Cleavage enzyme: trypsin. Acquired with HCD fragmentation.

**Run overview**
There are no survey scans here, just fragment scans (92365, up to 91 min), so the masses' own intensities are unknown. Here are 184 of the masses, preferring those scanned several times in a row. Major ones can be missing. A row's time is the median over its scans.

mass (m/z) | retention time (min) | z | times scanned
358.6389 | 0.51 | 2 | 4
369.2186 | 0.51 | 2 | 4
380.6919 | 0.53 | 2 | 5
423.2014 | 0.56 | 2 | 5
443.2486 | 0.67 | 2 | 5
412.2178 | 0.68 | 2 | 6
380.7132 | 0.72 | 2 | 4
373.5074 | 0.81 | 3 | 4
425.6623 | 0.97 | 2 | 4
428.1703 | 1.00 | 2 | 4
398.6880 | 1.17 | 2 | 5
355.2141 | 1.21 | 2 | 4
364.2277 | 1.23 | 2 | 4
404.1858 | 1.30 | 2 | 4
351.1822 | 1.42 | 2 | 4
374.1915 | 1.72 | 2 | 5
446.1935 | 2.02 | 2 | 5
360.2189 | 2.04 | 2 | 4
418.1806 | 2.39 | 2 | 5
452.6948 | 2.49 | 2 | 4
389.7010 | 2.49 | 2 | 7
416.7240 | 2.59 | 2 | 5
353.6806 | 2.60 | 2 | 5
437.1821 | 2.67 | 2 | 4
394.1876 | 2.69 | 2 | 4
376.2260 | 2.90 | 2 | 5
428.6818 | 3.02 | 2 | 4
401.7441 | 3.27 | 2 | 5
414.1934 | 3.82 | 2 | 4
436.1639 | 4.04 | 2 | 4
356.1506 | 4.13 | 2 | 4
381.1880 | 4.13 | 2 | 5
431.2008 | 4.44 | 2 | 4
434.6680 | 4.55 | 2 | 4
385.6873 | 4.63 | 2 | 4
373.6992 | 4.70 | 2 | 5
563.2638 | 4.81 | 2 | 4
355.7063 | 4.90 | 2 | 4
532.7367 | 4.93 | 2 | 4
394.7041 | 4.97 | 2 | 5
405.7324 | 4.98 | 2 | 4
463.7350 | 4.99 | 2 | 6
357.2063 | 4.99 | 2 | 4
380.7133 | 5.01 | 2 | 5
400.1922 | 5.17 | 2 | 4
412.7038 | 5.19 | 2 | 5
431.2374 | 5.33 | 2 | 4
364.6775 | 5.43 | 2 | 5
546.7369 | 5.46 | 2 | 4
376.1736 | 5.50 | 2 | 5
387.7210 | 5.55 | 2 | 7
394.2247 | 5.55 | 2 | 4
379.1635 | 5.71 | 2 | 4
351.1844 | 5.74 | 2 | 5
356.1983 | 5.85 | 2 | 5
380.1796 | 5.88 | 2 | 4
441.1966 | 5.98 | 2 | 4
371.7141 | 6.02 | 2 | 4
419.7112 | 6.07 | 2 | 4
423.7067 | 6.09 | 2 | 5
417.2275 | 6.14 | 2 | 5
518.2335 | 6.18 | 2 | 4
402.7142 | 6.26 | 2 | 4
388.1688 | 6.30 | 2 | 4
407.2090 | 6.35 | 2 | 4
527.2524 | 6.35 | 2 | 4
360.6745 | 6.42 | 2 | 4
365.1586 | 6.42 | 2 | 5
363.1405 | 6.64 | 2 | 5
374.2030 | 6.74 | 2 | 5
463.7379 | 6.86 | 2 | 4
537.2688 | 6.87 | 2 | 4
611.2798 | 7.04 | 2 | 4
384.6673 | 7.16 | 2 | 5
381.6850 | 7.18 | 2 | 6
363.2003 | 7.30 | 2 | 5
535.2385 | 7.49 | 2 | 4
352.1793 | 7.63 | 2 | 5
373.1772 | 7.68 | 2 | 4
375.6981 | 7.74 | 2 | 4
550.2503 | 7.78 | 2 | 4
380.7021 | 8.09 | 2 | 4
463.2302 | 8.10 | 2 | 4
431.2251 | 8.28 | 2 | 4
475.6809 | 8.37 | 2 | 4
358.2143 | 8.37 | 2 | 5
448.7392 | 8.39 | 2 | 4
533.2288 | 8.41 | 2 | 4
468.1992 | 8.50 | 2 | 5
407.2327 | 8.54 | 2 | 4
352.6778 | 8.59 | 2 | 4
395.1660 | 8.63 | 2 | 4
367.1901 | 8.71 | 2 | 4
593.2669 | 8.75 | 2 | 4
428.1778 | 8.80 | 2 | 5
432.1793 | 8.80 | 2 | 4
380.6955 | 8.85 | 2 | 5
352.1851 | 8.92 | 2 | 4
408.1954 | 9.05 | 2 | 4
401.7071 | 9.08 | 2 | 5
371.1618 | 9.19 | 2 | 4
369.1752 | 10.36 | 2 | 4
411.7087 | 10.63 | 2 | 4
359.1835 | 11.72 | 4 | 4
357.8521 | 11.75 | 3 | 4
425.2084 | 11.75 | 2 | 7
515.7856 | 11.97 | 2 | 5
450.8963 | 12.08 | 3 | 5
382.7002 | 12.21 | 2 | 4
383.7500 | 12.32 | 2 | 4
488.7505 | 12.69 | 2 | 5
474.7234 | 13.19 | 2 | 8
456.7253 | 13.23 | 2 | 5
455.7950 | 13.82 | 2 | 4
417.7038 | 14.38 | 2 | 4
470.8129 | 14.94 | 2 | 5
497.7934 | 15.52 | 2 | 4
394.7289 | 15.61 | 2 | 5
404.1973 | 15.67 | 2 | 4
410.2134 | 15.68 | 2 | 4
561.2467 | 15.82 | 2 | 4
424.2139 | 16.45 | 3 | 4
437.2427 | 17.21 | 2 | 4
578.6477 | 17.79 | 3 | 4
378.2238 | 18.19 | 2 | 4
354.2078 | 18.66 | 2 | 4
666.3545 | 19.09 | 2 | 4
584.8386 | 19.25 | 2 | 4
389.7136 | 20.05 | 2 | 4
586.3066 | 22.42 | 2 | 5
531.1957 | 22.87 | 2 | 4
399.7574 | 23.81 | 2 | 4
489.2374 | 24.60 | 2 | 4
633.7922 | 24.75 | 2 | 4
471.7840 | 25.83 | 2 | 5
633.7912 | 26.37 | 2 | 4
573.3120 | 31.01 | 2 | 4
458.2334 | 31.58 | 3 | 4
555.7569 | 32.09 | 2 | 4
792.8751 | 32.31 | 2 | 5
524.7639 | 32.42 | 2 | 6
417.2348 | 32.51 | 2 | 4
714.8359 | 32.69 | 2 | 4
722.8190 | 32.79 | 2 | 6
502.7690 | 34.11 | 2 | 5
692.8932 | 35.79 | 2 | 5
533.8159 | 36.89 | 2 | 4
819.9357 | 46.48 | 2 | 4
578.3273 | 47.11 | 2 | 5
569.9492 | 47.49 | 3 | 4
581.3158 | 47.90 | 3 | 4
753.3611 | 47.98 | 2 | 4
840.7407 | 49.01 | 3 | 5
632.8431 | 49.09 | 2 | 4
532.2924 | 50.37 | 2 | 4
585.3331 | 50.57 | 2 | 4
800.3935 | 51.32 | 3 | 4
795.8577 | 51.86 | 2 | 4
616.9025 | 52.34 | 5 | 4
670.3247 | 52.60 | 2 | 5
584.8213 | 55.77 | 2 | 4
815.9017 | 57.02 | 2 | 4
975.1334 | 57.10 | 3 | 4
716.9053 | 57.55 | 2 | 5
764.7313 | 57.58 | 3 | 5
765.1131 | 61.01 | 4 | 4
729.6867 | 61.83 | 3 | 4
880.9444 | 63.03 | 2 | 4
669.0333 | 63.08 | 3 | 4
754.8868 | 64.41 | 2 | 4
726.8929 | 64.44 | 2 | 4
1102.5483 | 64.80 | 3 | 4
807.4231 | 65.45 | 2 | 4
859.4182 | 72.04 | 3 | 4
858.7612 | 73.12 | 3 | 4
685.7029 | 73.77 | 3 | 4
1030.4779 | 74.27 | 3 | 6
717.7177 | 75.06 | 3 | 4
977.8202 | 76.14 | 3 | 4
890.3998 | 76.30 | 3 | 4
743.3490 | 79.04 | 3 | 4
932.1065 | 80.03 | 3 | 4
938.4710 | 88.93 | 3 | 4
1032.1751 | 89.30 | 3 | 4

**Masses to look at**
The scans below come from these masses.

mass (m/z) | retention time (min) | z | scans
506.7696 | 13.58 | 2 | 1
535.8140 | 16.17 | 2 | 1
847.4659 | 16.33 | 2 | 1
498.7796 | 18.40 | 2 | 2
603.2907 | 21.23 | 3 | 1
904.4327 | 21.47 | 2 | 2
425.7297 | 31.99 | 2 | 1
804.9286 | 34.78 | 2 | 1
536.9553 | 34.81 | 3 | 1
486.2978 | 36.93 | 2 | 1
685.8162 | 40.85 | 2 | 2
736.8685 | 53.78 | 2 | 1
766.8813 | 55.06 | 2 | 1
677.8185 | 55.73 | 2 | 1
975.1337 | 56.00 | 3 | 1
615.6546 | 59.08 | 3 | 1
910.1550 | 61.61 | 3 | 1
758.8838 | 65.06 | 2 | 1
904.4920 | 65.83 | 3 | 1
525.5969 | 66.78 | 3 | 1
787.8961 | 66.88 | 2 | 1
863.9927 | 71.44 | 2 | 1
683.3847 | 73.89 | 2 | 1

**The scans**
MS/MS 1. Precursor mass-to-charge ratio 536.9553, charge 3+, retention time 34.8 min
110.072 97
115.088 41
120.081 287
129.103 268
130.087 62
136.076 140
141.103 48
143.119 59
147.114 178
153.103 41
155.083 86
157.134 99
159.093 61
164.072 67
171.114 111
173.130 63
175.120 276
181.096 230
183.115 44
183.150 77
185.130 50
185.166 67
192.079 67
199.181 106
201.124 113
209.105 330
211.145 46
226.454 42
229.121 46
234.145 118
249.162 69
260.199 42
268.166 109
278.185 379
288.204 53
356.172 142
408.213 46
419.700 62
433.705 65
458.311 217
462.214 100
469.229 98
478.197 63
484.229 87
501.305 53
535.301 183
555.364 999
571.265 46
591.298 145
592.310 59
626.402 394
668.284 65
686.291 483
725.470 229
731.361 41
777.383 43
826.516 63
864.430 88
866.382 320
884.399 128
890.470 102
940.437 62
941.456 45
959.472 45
Interpreted peaks:
175.120,y1 +R
288.204,y2 +L
458.311,y4 +GI
555.364,y5 +P
278.185,y5^2
626.402,y6 +A
725.470,y7 +V
826.516,y8 +T
209.105,b2 +AH
356.172,b3 +F
484.229,b4 +Q
571.265,b5 +S
686.291,b6 +D
884.399,b8 +PT
668.284,b6-18
866.382,b8-18
143.119,int(VA-28)
155.083,int(PG)
171.114,int(VA)
173.130,int(TV-28)
183.115,int(TV-18)
201.124,int(TV)
268.166,int(VAP)
478.197,int(FQSD)
110.072,imm H
120.081,imm F
Candidates:
- AHFQSDPTVAPGILR: confident

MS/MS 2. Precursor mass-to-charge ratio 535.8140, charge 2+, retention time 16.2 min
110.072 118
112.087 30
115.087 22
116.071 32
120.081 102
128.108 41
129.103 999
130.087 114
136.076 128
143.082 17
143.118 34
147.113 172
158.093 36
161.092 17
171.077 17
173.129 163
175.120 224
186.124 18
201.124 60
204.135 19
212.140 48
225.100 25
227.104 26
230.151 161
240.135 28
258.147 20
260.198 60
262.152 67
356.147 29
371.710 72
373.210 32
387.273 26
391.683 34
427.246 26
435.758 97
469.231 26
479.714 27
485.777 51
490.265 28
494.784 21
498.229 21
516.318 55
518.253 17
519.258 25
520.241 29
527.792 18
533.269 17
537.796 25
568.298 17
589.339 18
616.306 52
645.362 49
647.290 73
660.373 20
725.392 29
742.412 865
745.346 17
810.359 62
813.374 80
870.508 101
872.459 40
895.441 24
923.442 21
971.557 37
Interpreted peaks:
175.120,y1 +R
387.273,y3 +LV
516.318,y4 +E
645.362,y5 +E
742.412,y6 +P
371.710,y6^2
870.508,y7 +K
435.758,y7^2
971.557,y8 +T
201.124,b2 +VT
158.093,y1-17
725.392,y6-17
427.246,y7-17^2
173.129,a2
356.147,int(PEE)
469.231,int(PEEL)
568.298,int(PEELV)
112.087,imm R-17
Candidates:
- VTKPEELVR: confident

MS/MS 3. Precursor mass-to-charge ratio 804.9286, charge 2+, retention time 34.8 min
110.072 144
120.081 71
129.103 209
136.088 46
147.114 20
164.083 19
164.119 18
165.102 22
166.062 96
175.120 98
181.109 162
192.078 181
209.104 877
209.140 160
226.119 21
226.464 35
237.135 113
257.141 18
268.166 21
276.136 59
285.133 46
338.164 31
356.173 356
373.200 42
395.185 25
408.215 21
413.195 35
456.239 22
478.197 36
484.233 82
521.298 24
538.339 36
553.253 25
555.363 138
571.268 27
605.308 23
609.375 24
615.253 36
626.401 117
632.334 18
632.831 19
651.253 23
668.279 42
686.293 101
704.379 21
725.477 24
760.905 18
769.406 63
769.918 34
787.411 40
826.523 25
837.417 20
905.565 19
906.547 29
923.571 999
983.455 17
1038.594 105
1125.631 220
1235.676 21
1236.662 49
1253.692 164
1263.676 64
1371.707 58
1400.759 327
The same neutral mass as scan 1, at another charge and at about the same time. Shared peaks include scan 1's b4, b5, b6, y1, y5, y6, y7 and y8.
Interpreted peaks:
175.120,y1 +R
555.363,y5
626.401,y6 +A
725.477,y7 +V
826.523,y8 +T
923.571,y9 +P
1038.594,y10 +D
1125.631,y11 +S
1253.692,y12 +Q
1400.759,y13 +F
769.406,y14^2 +H
209.104,b2 +AH
356.173,b3 +F
484.233,b4 +Q
571.268,b5 +S
686.293,b6 +D
983.455,b9 +PTV
538.339,y5-17
609.375,y6-17
905.565,y9-18
906.547,y9-17
1235.676,y12-18
1236.662,y12-17
760.905,y14-17^2
338.164,b3-18
553.253,b5-18
668.279,b6-18
181.109,a2
456.239,a4
226.119,int(APG)
268.166,int(VAP)
276.136,int(FQ)
413.195,int(HFQ)
478.197,int(FQSD)
110.072,imm H
120.081,imm F
Candidates:
- AHFQSDPTVAPGILR: confident

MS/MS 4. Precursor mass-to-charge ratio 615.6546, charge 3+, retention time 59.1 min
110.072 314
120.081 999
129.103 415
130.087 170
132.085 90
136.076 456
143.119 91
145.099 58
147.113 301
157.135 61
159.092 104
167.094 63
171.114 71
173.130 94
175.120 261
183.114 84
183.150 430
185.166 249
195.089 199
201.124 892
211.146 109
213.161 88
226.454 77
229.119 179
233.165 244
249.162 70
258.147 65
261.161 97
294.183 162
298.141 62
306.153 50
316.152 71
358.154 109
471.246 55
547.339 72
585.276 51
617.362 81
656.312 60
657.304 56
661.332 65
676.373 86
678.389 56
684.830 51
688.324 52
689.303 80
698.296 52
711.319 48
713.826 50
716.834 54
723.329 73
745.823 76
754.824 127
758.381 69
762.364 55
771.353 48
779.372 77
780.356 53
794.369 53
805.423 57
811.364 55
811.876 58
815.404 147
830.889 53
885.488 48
Interpreted peaks:
175.120,y1 +R
661.332,y6
758.381,y7 +P
815.404,y8 +G
120.081,imm F
Candidates:
- VSDFGLAQLVGPSSTPNR: tentative

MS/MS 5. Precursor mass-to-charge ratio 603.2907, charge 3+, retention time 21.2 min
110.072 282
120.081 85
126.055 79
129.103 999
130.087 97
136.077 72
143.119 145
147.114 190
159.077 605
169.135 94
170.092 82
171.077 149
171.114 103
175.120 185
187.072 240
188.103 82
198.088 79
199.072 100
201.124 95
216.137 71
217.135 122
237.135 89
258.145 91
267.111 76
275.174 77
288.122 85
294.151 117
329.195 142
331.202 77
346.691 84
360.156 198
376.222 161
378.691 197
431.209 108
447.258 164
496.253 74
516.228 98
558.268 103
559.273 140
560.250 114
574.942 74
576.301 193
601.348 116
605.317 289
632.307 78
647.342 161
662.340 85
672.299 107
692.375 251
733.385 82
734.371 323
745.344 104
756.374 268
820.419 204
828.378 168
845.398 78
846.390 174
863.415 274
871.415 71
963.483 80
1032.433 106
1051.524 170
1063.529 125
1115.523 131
Interpreted peaks:
147.114,y1 +K
275.174,y2 +Q
376.222,y3 +T
447.258,y4 +A
576.301,y5 +E
647.342,y6 +A
734.371,y7 +S
863.415,y8 +E
1063.529,y10 +TV
187.072,b2 +DA
288.122,b3 +T
745.344,b7
846.390,b8 +T
129.103,y1-18
130.087,y1-17
258.145,y2-17
559.273,y5-17
845.398,y8-18
828.378,b8-18
672.299,b13-18^2
159.077,a2
Candidates:
- DATDDKVTVESAEATQK: confident

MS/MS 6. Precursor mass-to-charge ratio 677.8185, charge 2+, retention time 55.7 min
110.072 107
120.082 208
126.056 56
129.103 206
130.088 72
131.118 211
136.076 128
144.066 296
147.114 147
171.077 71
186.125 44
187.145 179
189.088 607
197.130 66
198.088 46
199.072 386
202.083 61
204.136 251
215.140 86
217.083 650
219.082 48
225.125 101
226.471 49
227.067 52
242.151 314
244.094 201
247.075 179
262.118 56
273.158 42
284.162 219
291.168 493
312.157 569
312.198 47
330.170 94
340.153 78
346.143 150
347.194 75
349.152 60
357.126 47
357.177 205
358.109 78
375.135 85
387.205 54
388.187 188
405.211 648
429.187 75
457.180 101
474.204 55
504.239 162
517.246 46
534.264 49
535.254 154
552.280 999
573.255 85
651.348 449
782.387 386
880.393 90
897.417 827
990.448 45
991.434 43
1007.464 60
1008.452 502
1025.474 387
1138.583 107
Interpreted peaks:
147.114,y1 +K
204.136,y2 +G
291.168,y3 +S
405.211,y4 +N
552.280,y5 +F
651.348,y6 +V
782.387,y7 +M
897.417,y8 +D
1025.474,y9 +Q
217.083,b2 +DT
330.170,b3 +L
573.255,b5 +QD
129.103,y1-18
130.088,y1-17
186.125,y2-18
273.158,y3-18
388.187,y4-17
534.264,y5-18
535.254,y5-17
880.393,y8-17
1007.464,y9-18
1008.452,y9-17
504.239,y9-18^2
199.072,b2-18
312.157,b3-18
189.088,a2
187.145,int(TL-28)
197.130,int(TL-18)
202.083,int(NS)
215.140,int(TL)
219.082,int(DM-28)
242.151,int(LQ)
244.094,int(QD)
247.075,int(DM)
262.118,int(FN)
346.143,int(DMV)
349.152,int(FNS)
357.177,int(LQD)
375.135,int(QDM)
474.204,int(QDMV)
120.082,imm F
Candidates:
- DTLQDMVFNSGK: confident

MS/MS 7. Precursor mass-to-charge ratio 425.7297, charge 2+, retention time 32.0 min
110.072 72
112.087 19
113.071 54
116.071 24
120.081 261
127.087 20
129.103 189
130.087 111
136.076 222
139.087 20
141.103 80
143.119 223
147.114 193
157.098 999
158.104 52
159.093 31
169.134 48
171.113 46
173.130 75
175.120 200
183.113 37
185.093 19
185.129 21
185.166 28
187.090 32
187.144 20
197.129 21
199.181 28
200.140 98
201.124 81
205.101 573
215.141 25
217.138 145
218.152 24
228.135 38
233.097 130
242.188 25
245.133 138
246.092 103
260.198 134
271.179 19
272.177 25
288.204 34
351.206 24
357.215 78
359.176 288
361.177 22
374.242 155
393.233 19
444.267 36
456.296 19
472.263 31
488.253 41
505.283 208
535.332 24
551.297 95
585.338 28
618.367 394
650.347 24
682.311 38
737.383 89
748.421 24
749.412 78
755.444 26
Interpreted peaks:
147.114,y1 +K
260.198,y2 +L
374.242,y3 +N
505.283,y4 +M
618.367,y5 +L
749.412,y6 +M
233.097,b2 +TM
129.103,y1-18
130.087,y1-17
242.188,y2-18
357.215,y3-17
488.253,y4-17
205.101,a2
359.176,int(LMN)
472.263,int(LMNL)
Candidates:
- TMLMNLK: confident

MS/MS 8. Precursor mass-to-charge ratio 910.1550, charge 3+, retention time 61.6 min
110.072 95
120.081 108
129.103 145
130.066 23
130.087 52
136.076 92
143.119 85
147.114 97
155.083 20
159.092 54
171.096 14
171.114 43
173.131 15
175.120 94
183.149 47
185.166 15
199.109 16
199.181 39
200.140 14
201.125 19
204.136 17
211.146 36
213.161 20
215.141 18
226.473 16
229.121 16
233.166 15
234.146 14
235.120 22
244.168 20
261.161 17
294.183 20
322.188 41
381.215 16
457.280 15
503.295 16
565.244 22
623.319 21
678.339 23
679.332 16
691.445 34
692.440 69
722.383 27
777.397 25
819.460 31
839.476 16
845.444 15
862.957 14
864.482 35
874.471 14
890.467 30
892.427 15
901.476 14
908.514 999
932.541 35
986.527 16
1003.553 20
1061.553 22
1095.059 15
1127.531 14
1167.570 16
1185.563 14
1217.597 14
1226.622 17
Interpreted peaks:
147.114,y1 +K
234.146,y2 +S
381.215,y3 +F
819.460,y7
932.541,y8 +I
722.383,y13^2
862.957,y16^2 +PSP
565.244,b5
777.397,b7 +IV
890.467,b8 +I
1003.553,b9 +L
129.103,y1-18
130.087,y1-17
986.527,b9-17
110.072,imm H
120.081,imm F
Candidates:
- SENPHIVILPSPGM[+15.9949]GHLIPLVEFSK isolated at M+1: tentative
- SENPHIVILPSP[+15.9949]GMGHLIPLVEFSK isolated at M+1: doubtful

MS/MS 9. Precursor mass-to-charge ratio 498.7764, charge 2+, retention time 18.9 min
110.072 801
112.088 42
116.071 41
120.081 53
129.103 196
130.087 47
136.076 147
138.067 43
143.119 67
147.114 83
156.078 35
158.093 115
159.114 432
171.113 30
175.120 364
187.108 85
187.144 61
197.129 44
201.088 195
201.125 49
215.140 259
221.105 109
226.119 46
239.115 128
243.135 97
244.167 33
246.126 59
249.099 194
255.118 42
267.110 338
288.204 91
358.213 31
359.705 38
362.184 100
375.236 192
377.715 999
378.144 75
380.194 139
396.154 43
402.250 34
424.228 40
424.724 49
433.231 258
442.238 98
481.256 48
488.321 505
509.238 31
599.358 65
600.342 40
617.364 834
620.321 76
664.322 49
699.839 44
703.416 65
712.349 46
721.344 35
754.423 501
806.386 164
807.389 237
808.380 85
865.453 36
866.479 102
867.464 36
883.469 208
Interpreted peaks:
175.120,y1 +R
288.204,y2 +L
375.236,y3 +S
488.321,y4 +L
617.364,y5 +E
754.423,y6 +H
377.715,y6^2
883.469,y7 +E
442.238,y7^2
243.135,b2 +IE
380.194,b3 +H
509.238,b4 +E
158.093,y1-17
358.213,y3-17
599.358,y5-18
600.342,y5-17
865.453,y7-18
433.231,y7-18^2
362.184,b3-18
215.140,a2
201.125,int(LS)
239.115,int(EH-28)
249.099,int(EH-18)
267.110,int(EH)
378.144,int(EHE-18)
396.154,int(EHE)
110.072,imm H
112.088,imm R-17
Candidates:
- IEHELSLR: confident

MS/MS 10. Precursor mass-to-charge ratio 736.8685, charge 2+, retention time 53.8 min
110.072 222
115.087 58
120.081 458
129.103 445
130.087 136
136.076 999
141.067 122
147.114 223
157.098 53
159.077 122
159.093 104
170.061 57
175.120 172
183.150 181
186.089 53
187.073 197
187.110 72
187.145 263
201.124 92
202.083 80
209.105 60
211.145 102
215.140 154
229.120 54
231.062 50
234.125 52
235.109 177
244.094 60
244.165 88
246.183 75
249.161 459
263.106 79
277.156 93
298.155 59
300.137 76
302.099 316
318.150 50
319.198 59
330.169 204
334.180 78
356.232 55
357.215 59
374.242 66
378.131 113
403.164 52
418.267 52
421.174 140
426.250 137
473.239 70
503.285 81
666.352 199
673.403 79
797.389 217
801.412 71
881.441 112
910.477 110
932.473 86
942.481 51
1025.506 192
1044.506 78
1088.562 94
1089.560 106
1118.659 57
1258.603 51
Interpreted peaks:
147.114,y1 +K
881.441,y8
1044.506,y9 +Y
1258.603,y11 +DV
215.140,b2 +TL
330.169,b3 +D
129.103,y1-18
130.087,y1-17
187.145,a2
120.081,imm F
136.076,imm Y
Candidates:
- TLDVYDGTSNFLK: fairly confident

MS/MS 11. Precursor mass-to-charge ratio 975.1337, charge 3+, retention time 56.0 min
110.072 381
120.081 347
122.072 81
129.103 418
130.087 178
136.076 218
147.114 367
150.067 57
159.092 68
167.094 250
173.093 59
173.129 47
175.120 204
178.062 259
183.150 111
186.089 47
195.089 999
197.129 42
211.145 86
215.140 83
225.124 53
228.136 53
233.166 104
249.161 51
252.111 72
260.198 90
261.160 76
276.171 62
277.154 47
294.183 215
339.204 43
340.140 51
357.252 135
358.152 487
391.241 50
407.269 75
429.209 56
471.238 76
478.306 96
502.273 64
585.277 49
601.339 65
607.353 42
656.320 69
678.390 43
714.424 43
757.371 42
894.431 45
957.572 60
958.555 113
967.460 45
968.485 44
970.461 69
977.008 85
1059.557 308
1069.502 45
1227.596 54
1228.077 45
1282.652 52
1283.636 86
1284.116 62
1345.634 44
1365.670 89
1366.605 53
Interpreted peaks:
175.120,y1 +R
1069.502,y9
502.273,b4
1282.652,b12
120.081,imm F
136.076,imm Y
Candidates:
- TFRPYISASTSAPSLSTSFDGVYSPER: tentative
- DSVARMMGSGAIYMGILSSEDSWALFK isolated at M+1: doubtful

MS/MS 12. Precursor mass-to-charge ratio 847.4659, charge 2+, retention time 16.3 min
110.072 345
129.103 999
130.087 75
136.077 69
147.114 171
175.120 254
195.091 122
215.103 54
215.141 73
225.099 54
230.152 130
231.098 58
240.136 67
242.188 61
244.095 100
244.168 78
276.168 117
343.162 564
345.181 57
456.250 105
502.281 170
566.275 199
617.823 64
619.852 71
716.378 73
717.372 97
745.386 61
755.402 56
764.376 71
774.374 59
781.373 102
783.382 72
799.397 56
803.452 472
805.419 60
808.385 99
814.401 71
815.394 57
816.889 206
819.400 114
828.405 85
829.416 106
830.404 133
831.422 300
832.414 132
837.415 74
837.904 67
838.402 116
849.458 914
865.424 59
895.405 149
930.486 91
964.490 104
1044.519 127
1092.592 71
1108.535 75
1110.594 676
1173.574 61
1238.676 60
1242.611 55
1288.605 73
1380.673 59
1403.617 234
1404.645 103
Interpreted peaks:
147.114,y1 +K
1110.594,y11
1238.676,y12 +K
619.852,y12^2
215.103,b2 +VD
343.162,b3 +Q
456.250,b4 +L
617.823,b12^2
129.103,y1-18
130.087,y1-17
1092.592,y11-18
716.378,b14-17^2
110.072,imm H
Candidates:
- VDQLKPGTSGHNLTVK: fairly confident

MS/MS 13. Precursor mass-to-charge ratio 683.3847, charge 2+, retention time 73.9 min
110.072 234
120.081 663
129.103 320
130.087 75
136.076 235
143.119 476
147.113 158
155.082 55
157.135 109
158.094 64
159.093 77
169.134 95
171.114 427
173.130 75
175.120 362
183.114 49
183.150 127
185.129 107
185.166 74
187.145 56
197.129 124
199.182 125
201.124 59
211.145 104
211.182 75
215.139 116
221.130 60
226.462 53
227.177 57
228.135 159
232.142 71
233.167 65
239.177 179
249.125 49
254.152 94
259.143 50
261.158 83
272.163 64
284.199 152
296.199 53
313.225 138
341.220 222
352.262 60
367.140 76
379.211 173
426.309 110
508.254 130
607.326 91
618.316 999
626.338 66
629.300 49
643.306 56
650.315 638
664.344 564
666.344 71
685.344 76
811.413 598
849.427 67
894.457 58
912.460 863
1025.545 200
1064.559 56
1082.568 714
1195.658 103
Interpreted peaks:
175.120,y1 +R
232.142,y2 +G
379.211,y3 +F
508.254,y4 +E
607.326,y5 +V
664.344,y6 +G
811.413,y7 +F
912.460,y8 +T
1025.545,y9 +L
1082.568,y10 +G
1195.658,y11 +L
171.114,b2 +GL
284.199,b3 +L
341.220,b4 +G
158.094,y1-17
894.457,y8-18
1064.559,y10-18
143.119,a2
313.225,a4
187.145,int(LT-28)
197.129,int(LT-18)
199.182,int(LL-28)
215.139,int(LT)
221.130,int(TF-28)
227.177,int(LL)
249.125,int(TF)
254.152,int(GLT-18)
272.163,int(GLT)
120.081,imm F
Candidates:
- GLLGLTFGVEFGR: fairly confident

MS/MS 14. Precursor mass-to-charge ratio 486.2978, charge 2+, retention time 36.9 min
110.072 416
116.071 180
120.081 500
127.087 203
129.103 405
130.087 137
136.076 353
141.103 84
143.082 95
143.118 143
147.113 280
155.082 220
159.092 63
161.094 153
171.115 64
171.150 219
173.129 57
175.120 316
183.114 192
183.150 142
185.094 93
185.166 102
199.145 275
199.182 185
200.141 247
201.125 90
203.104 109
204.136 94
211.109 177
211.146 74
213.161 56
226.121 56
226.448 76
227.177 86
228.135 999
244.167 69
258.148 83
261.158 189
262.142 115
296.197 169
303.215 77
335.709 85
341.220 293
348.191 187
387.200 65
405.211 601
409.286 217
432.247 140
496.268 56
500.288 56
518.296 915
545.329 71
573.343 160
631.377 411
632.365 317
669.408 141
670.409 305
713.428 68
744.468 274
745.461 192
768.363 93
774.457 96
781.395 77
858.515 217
Interpreted peaks:
147.113,y1 +K
204.136,y2 +G
261.158,y3 +G
348.191,y4 +S
405.211,y5 +G
518.296,y6 +I
631.377,y7 +I
744.468,y8 +L
858.515,y9 +N
228.135,b2 +IN
341.220,b3 +L
129.103,y1-18
130.087,y1-17
387.200,y5-18
500.288,y6-18
211.109,b2-17
200.141,a2
143.118,int(IG-28)
171.115,int(IG)
199.182,int(LI-28)
227.177,int(LI)
258.148,int(IGS)
Candidates:
- INLIIGSGGK: confident

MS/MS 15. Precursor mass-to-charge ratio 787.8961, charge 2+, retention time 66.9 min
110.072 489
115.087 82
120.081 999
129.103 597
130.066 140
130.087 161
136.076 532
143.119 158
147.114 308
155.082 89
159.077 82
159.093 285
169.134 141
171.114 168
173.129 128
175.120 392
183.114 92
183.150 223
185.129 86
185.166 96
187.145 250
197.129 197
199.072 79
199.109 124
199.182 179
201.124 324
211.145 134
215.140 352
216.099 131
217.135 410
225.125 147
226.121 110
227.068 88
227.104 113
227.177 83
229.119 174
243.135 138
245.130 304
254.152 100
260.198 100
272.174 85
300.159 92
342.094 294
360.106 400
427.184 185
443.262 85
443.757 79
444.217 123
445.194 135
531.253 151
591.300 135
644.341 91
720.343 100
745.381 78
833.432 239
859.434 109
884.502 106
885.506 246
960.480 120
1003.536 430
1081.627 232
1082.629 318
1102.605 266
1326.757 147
Interpreted peaks:
147.114,y1 +K
260.198,y2 +I
591.300,y5 +TDD
720.343,y6 +E
833.432,y7 +L
1003.536,y9 +GI
1102.605,y10 +V
360.106,b3 +EDD
129.103,y1-18
130.087,y1-17
227.068,b2-18
342.094,b3-18
Candidates:
- EDDIVGILETDDIK: confident

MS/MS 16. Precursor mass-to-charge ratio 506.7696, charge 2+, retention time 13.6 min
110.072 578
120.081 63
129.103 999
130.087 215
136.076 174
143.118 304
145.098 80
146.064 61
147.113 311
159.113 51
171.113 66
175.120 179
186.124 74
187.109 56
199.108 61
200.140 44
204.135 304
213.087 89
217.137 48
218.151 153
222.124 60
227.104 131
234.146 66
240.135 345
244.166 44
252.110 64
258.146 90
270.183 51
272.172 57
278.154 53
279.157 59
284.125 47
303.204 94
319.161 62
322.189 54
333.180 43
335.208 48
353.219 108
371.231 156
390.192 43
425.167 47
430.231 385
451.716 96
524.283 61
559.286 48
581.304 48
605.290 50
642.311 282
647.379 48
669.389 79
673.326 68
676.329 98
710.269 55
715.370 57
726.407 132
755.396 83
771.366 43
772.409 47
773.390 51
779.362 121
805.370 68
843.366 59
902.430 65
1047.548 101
Interpreted peaks:
147.113,y1 +K
218.151,y2 +A
333.180,y3 +D
430.231,y4 +P
642.311,y6 +PD
755.396,y7 +I
258.146,b2 +EK
371.231,b3 +I
129.103,y1-18
130.087,y1-17
200.140,y2-18
240.135,b2-18
353.219,b3-18
284.125,int(PDA)
425.167,int(PDPD)
Candidates:
- EKIPDPDAK: confident

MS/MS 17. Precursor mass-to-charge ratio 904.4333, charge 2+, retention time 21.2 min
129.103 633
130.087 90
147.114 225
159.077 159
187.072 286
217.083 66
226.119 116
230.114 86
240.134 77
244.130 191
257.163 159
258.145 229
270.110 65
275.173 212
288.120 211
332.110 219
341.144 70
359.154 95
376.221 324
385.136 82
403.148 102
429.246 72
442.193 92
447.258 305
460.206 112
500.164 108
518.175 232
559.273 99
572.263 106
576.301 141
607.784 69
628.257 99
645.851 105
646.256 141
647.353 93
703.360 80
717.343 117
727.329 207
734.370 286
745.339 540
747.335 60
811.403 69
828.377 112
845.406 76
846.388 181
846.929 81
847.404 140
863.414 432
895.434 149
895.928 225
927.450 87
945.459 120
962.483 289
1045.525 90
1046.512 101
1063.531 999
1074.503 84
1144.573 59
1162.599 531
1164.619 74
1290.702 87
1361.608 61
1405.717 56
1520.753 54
The same neutral mass as scan 5, in a different charge state and at about the same time. The peaks in common include that scan's y1, y2, y3, y4, y5, y7, y8 and y10.
Interpreted peaks:
147.114,y1 +K
275.173,y2 +Q
376.221,y3 +T
447.258,y4 +A
576.301,y5 +E
734.370,y7 +SA
863.414,y8 +E
962.483,y9 +V
1063.531,y10 +T
1162.599,y11 +V
1290.702,y12 +K
645.851,y12^2
1405.717,y13 +D
703.360,y13^2
1520.753,y14 +D
811.403,y15^2 +T
846.929,y16^2 +A
187.072,b2 +DA
288.120,b3 +T
403.148,b4 +D
518.175,b5 +D
745.339,b7 +KV
846.388,b8 +T
945.459,b9 +V
1074.503,b10 +E
1361.608,b13 +SAE
129.103,y1-18
130.087,y1-17
257.163,y2-18
258.145,y2-17
429.246,y4-18
559.273,y5-17
717.343,y7-17
845.406,y8-18
1045.525,y10-18
1046.512,y10-17
270.110,b3-18
385.136,b4-18
500.164,b5-18
628.257,b6-18
727.329,b7-18
828.377,b8-18
927.450,b9-18
572.263,b11-18^2
607.784,b12-18^2
159.077,a2
895.434,p-18^2
895.928,p-17^2
217.083,int(TD)
230.114,int(TQ)
244.130,int(DK)
332.110,int(TDD)
460.206,int(TDDK)
Candidates:
- DATDDKVTVESAEATQK: confident

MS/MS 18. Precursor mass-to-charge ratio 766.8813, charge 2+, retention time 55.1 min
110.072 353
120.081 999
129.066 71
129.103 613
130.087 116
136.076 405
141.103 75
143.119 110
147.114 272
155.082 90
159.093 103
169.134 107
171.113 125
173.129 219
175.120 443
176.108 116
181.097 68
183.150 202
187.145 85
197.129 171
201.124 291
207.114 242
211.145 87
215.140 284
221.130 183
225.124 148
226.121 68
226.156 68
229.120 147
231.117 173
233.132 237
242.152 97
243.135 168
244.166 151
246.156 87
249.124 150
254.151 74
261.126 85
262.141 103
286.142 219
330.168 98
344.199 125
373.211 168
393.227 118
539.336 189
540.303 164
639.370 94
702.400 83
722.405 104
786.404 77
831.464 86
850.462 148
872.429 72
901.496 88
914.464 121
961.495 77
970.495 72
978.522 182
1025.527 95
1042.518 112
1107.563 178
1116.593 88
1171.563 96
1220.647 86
Interpreted peaks:
175.120,y1 +R
246.156,y2 +A
393.227,y3 +F
540.303,y4 +F
639.370,y5 +V
786.404,y6 +M[+15.9949]
914.464,y7 +Q
1042.518,y8 +Q
1171.563,y9 +E
249.124,b2 +FT
722.405,y6-64
850.462,y7-64
978.522,y8-64
1107.563,y9-64
1220.647,y10-64
231.117,b2-18
344.199,b3-18
221.130,a2
120.081,imm F
Candidates:
- FTLEQQM[+15.9949]VFFAR: confident

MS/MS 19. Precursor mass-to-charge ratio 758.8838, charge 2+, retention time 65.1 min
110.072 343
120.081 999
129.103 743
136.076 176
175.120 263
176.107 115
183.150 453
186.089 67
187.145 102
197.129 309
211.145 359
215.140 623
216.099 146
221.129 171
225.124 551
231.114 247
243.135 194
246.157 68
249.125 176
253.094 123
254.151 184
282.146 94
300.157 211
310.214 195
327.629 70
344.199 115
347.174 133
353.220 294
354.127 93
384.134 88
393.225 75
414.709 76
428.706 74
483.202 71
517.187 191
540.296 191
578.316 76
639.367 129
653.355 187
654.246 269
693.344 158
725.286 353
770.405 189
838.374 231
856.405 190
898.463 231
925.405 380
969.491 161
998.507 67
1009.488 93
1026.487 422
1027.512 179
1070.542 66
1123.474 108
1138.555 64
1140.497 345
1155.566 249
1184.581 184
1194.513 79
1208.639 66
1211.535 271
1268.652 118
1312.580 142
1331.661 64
Compared with scan 18, the neutral mass is about 16.00 Da lighter. Recurring here: scan 18's b2, y1, y2, y3, y4 and y5. Moved by the same mass: scan 18's y6 to 770.405, y7 to 898.463, y9 to 1155.566.
Interpreted peaks:
175.120,y1 +R
246.157,y2 +A
393.225,y3 +F
540.296,y4 +F
639.367,y5 +V
770.405,y6 +M
898.463,y7 +Q
1155.566,y9 +EQ
1268.652,y10 +L
249.125,b2 +FT
231.114,b2-18
344.199,b3-18
221.129,a2
120.081,imm F
Candidates:
- FTLEQQMVFFAR: fairly confident

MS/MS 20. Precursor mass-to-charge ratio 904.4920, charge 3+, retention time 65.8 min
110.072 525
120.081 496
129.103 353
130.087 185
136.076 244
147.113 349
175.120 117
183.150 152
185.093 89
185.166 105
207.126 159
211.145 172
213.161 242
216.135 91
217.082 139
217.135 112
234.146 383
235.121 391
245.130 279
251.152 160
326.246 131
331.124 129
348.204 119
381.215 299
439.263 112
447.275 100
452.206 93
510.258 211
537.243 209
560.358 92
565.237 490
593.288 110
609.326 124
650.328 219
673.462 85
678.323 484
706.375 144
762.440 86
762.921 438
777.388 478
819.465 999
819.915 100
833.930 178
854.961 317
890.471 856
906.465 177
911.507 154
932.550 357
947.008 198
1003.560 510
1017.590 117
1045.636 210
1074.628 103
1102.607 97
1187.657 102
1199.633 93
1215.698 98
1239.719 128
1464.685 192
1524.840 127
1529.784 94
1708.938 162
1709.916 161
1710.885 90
Interpreted peaks:
147.113,y1 +K
234.146,y2 +S
381.215,y3 +F
510.258,y4 +E
609.326,y5 +V
819.465,y7 +PL
932.550,y8 +I
1045.636,y9 +L
1239.719,y11 +GH
1524.840,y14 +PGM
762.921,y14^2
1708.938,y16 +PS
854.961,y16^2
911.507,y17^2 +L
1017.590,y19^2 +VI
217.082,b2 +SE
331.124,b3 +N
565.237,b5 +PH
678.323,b6 +I
777.388,b7 +V
890.471,b8 +I
1003.560,b9 +L
1187.657,b11 +PS
1529.784,b15
833.930,b16^2 +H
947.008,b18^2 +LI
129.103,y1-18
130.087,y1-17
216.135,y2-18
537.243,a5
650.328,a6
183.150,int(LP-28)
185.093,int(PS)
185.166,int(IV-28)
207.126,int(PH-28)
211.145,int(LP)
213.161,int(IV)
235.121,int(PH)
251.152,int(HI)
326.246,int(IVI)
348.204,int(PHI)
447.275,int(PHIV)
560.358,int(PHIVI)
593.288,int(PGMGHL)
110.072,imm H
120.081,imm F
Candidates:
- SENPHIVILPSPGMGHLIPLVEFSK: confident

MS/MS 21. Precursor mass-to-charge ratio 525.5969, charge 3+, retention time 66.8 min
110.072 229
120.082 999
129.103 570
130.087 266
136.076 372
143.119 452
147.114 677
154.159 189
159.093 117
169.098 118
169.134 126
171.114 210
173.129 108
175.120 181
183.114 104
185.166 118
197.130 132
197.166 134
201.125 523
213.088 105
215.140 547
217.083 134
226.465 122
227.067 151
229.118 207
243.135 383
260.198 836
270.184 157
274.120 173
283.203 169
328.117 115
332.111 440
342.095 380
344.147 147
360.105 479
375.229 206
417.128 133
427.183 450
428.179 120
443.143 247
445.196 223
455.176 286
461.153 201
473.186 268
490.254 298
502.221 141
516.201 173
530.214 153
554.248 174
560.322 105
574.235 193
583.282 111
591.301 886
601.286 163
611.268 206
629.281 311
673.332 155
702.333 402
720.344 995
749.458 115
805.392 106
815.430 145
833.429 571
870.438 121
The same neutral mass as scan 15, at another charge and at about the same time. The peaks in common include that scan's b3, y1, y2, y5, y6 and y7.
Interpreted peaks:
147.114,y1 +K
260.198,y2 +I
375.229,y3 +D
490.254,y4 +D
591.301,y5 +T
720.344,y6 +E
833.429,y7 +L
360.105,b3 +EDD
473.186,b4 +I
629.281,b6 +VG
129.103,y1-18
130.087,y1-17
702.333,y6-18
227.067,b2-18
342.095,b3-18
455.176,b4-18
554.248,b5-18
611.268,b6-18
217.083,a2
332.111,a3
445.196,a4
601.286,a6
143.119,int(GI-28)
171.114,int(GI)
201.125,int(DI-28)
215.140,int(LE-28)
229.118,int(DI)
243.135,int(LE)
270.184,int(IVG)
344.147,int(DDI)
461.153,int(ETDD)
Candidates:
- EDDIVGILETDDIK: confident

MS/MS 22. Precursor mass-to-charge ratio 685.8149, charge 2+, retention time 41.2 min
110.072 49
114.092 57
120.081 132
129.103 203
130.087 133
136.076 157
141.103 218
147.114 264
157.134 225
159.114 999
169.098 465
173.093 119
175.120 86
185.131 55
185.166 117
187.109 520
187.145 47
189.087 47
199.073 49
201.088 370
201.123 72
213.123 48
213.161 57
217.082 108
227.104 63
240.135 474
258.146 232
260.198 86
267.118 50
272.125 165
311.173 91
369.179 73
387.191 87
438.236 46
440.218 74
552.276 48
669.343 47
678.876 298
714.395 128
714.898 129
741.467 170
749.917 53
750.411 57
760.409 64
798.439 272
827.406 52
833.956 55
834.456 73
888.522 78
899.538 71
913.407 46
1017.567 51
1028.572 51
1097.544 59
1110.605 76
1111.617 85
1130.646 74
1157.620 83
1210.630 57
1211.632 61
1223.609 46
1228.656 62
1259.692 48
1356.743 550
Relative to scan 6, this peptide measures about 15.99 Da heavier. Shared peaks include scan 6's b2, y1 and y5. Moved by the same mass: that scan's y8 to 913.407.
Interpreted peaks:
147.114,y1 +K
552.276,y5
913.407,y8 +DM[+15.9949]V
217.082,b2 +DT
129.103,y1-18
130.087,y1-17
187.109,y2-17
199.073,b2-18
440.218,b4-18
189.087,a2
120.081,imm F
Candidates:
- DTLQDM[+15.9949]VFNSGK: fairly confident

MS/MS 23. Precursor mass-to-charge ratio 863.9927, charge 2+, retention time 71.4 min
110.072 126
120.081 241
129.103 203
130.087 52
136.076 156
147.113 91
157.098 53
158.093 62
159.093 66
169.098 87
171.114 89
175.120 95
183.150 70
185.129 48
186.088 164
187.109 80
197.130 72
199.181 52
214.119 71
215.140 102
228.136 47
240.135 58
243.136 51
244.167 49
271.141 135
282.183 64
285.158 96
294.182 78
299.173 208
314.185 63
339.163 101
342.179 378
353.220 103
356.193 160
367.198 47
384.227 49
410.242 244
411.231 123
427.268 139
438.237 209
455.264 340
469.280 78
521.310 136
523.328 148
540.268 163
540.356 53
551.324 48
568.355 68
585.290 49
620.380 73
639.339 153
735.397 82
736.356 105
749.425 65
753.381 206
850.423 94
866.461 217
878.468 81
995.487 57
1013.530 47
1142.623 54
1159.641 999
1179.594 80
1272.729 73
Interpreted peaks:
147.113,y1 +K
294.182,y2 +F
521.310,y4 +NI
620.380,y5 +V
749.425,y6 +E
878.468,y7 +E
1159.641,y10 +PAI
1272.729,y11 +I
171.114,b2 +IG
384.227,b4 +VN
455.264,b5 +A
129.103,y1-18
130.087,y1-17
1142.623,y10-17
367.198,b4-17
438.237,b5-17
551.324,b6-17
427.268,a5
271.141,int(GVN)
282.183,int(AIP)
285.158,int(VNA)
299.173,int(NAI)
342.179,int(GVNA)
353.220,int(AIPA)
540.268,int(PAIEE)
639.339,int(PAIEEV)
120.081,imm F
Candidates:
- IGVNAIPAIEEVNIFK: confident

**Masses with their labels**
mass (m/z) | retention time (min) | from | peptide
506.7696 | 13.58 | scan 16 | EKIPDPDAK
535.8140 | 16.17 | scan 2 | VTKPEELVR
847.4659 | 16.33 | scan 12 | VDQLKPGTSGHNLTVK
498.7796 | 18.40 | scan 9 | IEHELSLR
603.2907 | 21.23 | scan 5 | DATDDKVTVESAEATQK
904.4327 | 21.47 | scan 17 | DATDDKVTVESAEATQK
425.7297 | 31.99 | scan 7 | TMLMNLK
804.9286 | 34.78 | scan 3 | AHFQSDPTVAPGILR
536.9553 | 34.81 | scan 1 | AHFQSDPTVAPGILR
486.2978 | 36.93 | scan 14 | INLIIGSGGK
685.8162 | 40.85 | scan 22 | DTLQDM[+15.9949]VFNSGK
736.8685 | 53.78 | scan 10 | TLDVYDGTSNFLK
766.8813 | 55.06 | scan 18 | FTLEQQM[+15.9949]VFFAR
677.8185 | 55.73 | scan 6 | DTLQDMVFNSGK
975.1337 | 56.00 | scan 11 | TFRPYISASTSAPSLSTSFDGVYSPER (uncertain)
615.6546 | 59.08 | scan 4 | VSDFGLAQLVGPSSTPNR (uncertain)
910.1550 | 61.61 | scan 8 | SENPHIVILPSPGM[+15.9949]GHLIPLVEFSK isolated at M+1 (site uncertain)
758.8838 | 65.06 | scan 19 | FTLEQQMVFFAR
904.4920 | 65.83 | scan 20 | SENPHIVILPSPGMGHLIPLVEFSK
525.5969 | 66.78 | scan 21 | EDDIVGILETDDIK
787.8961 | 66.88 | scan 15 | EDDIVGILETDDIK
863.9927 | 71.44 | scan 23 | IGVNAIPAIEEVNIFK
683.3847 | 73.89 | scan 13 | GLLGLTFGVEFGR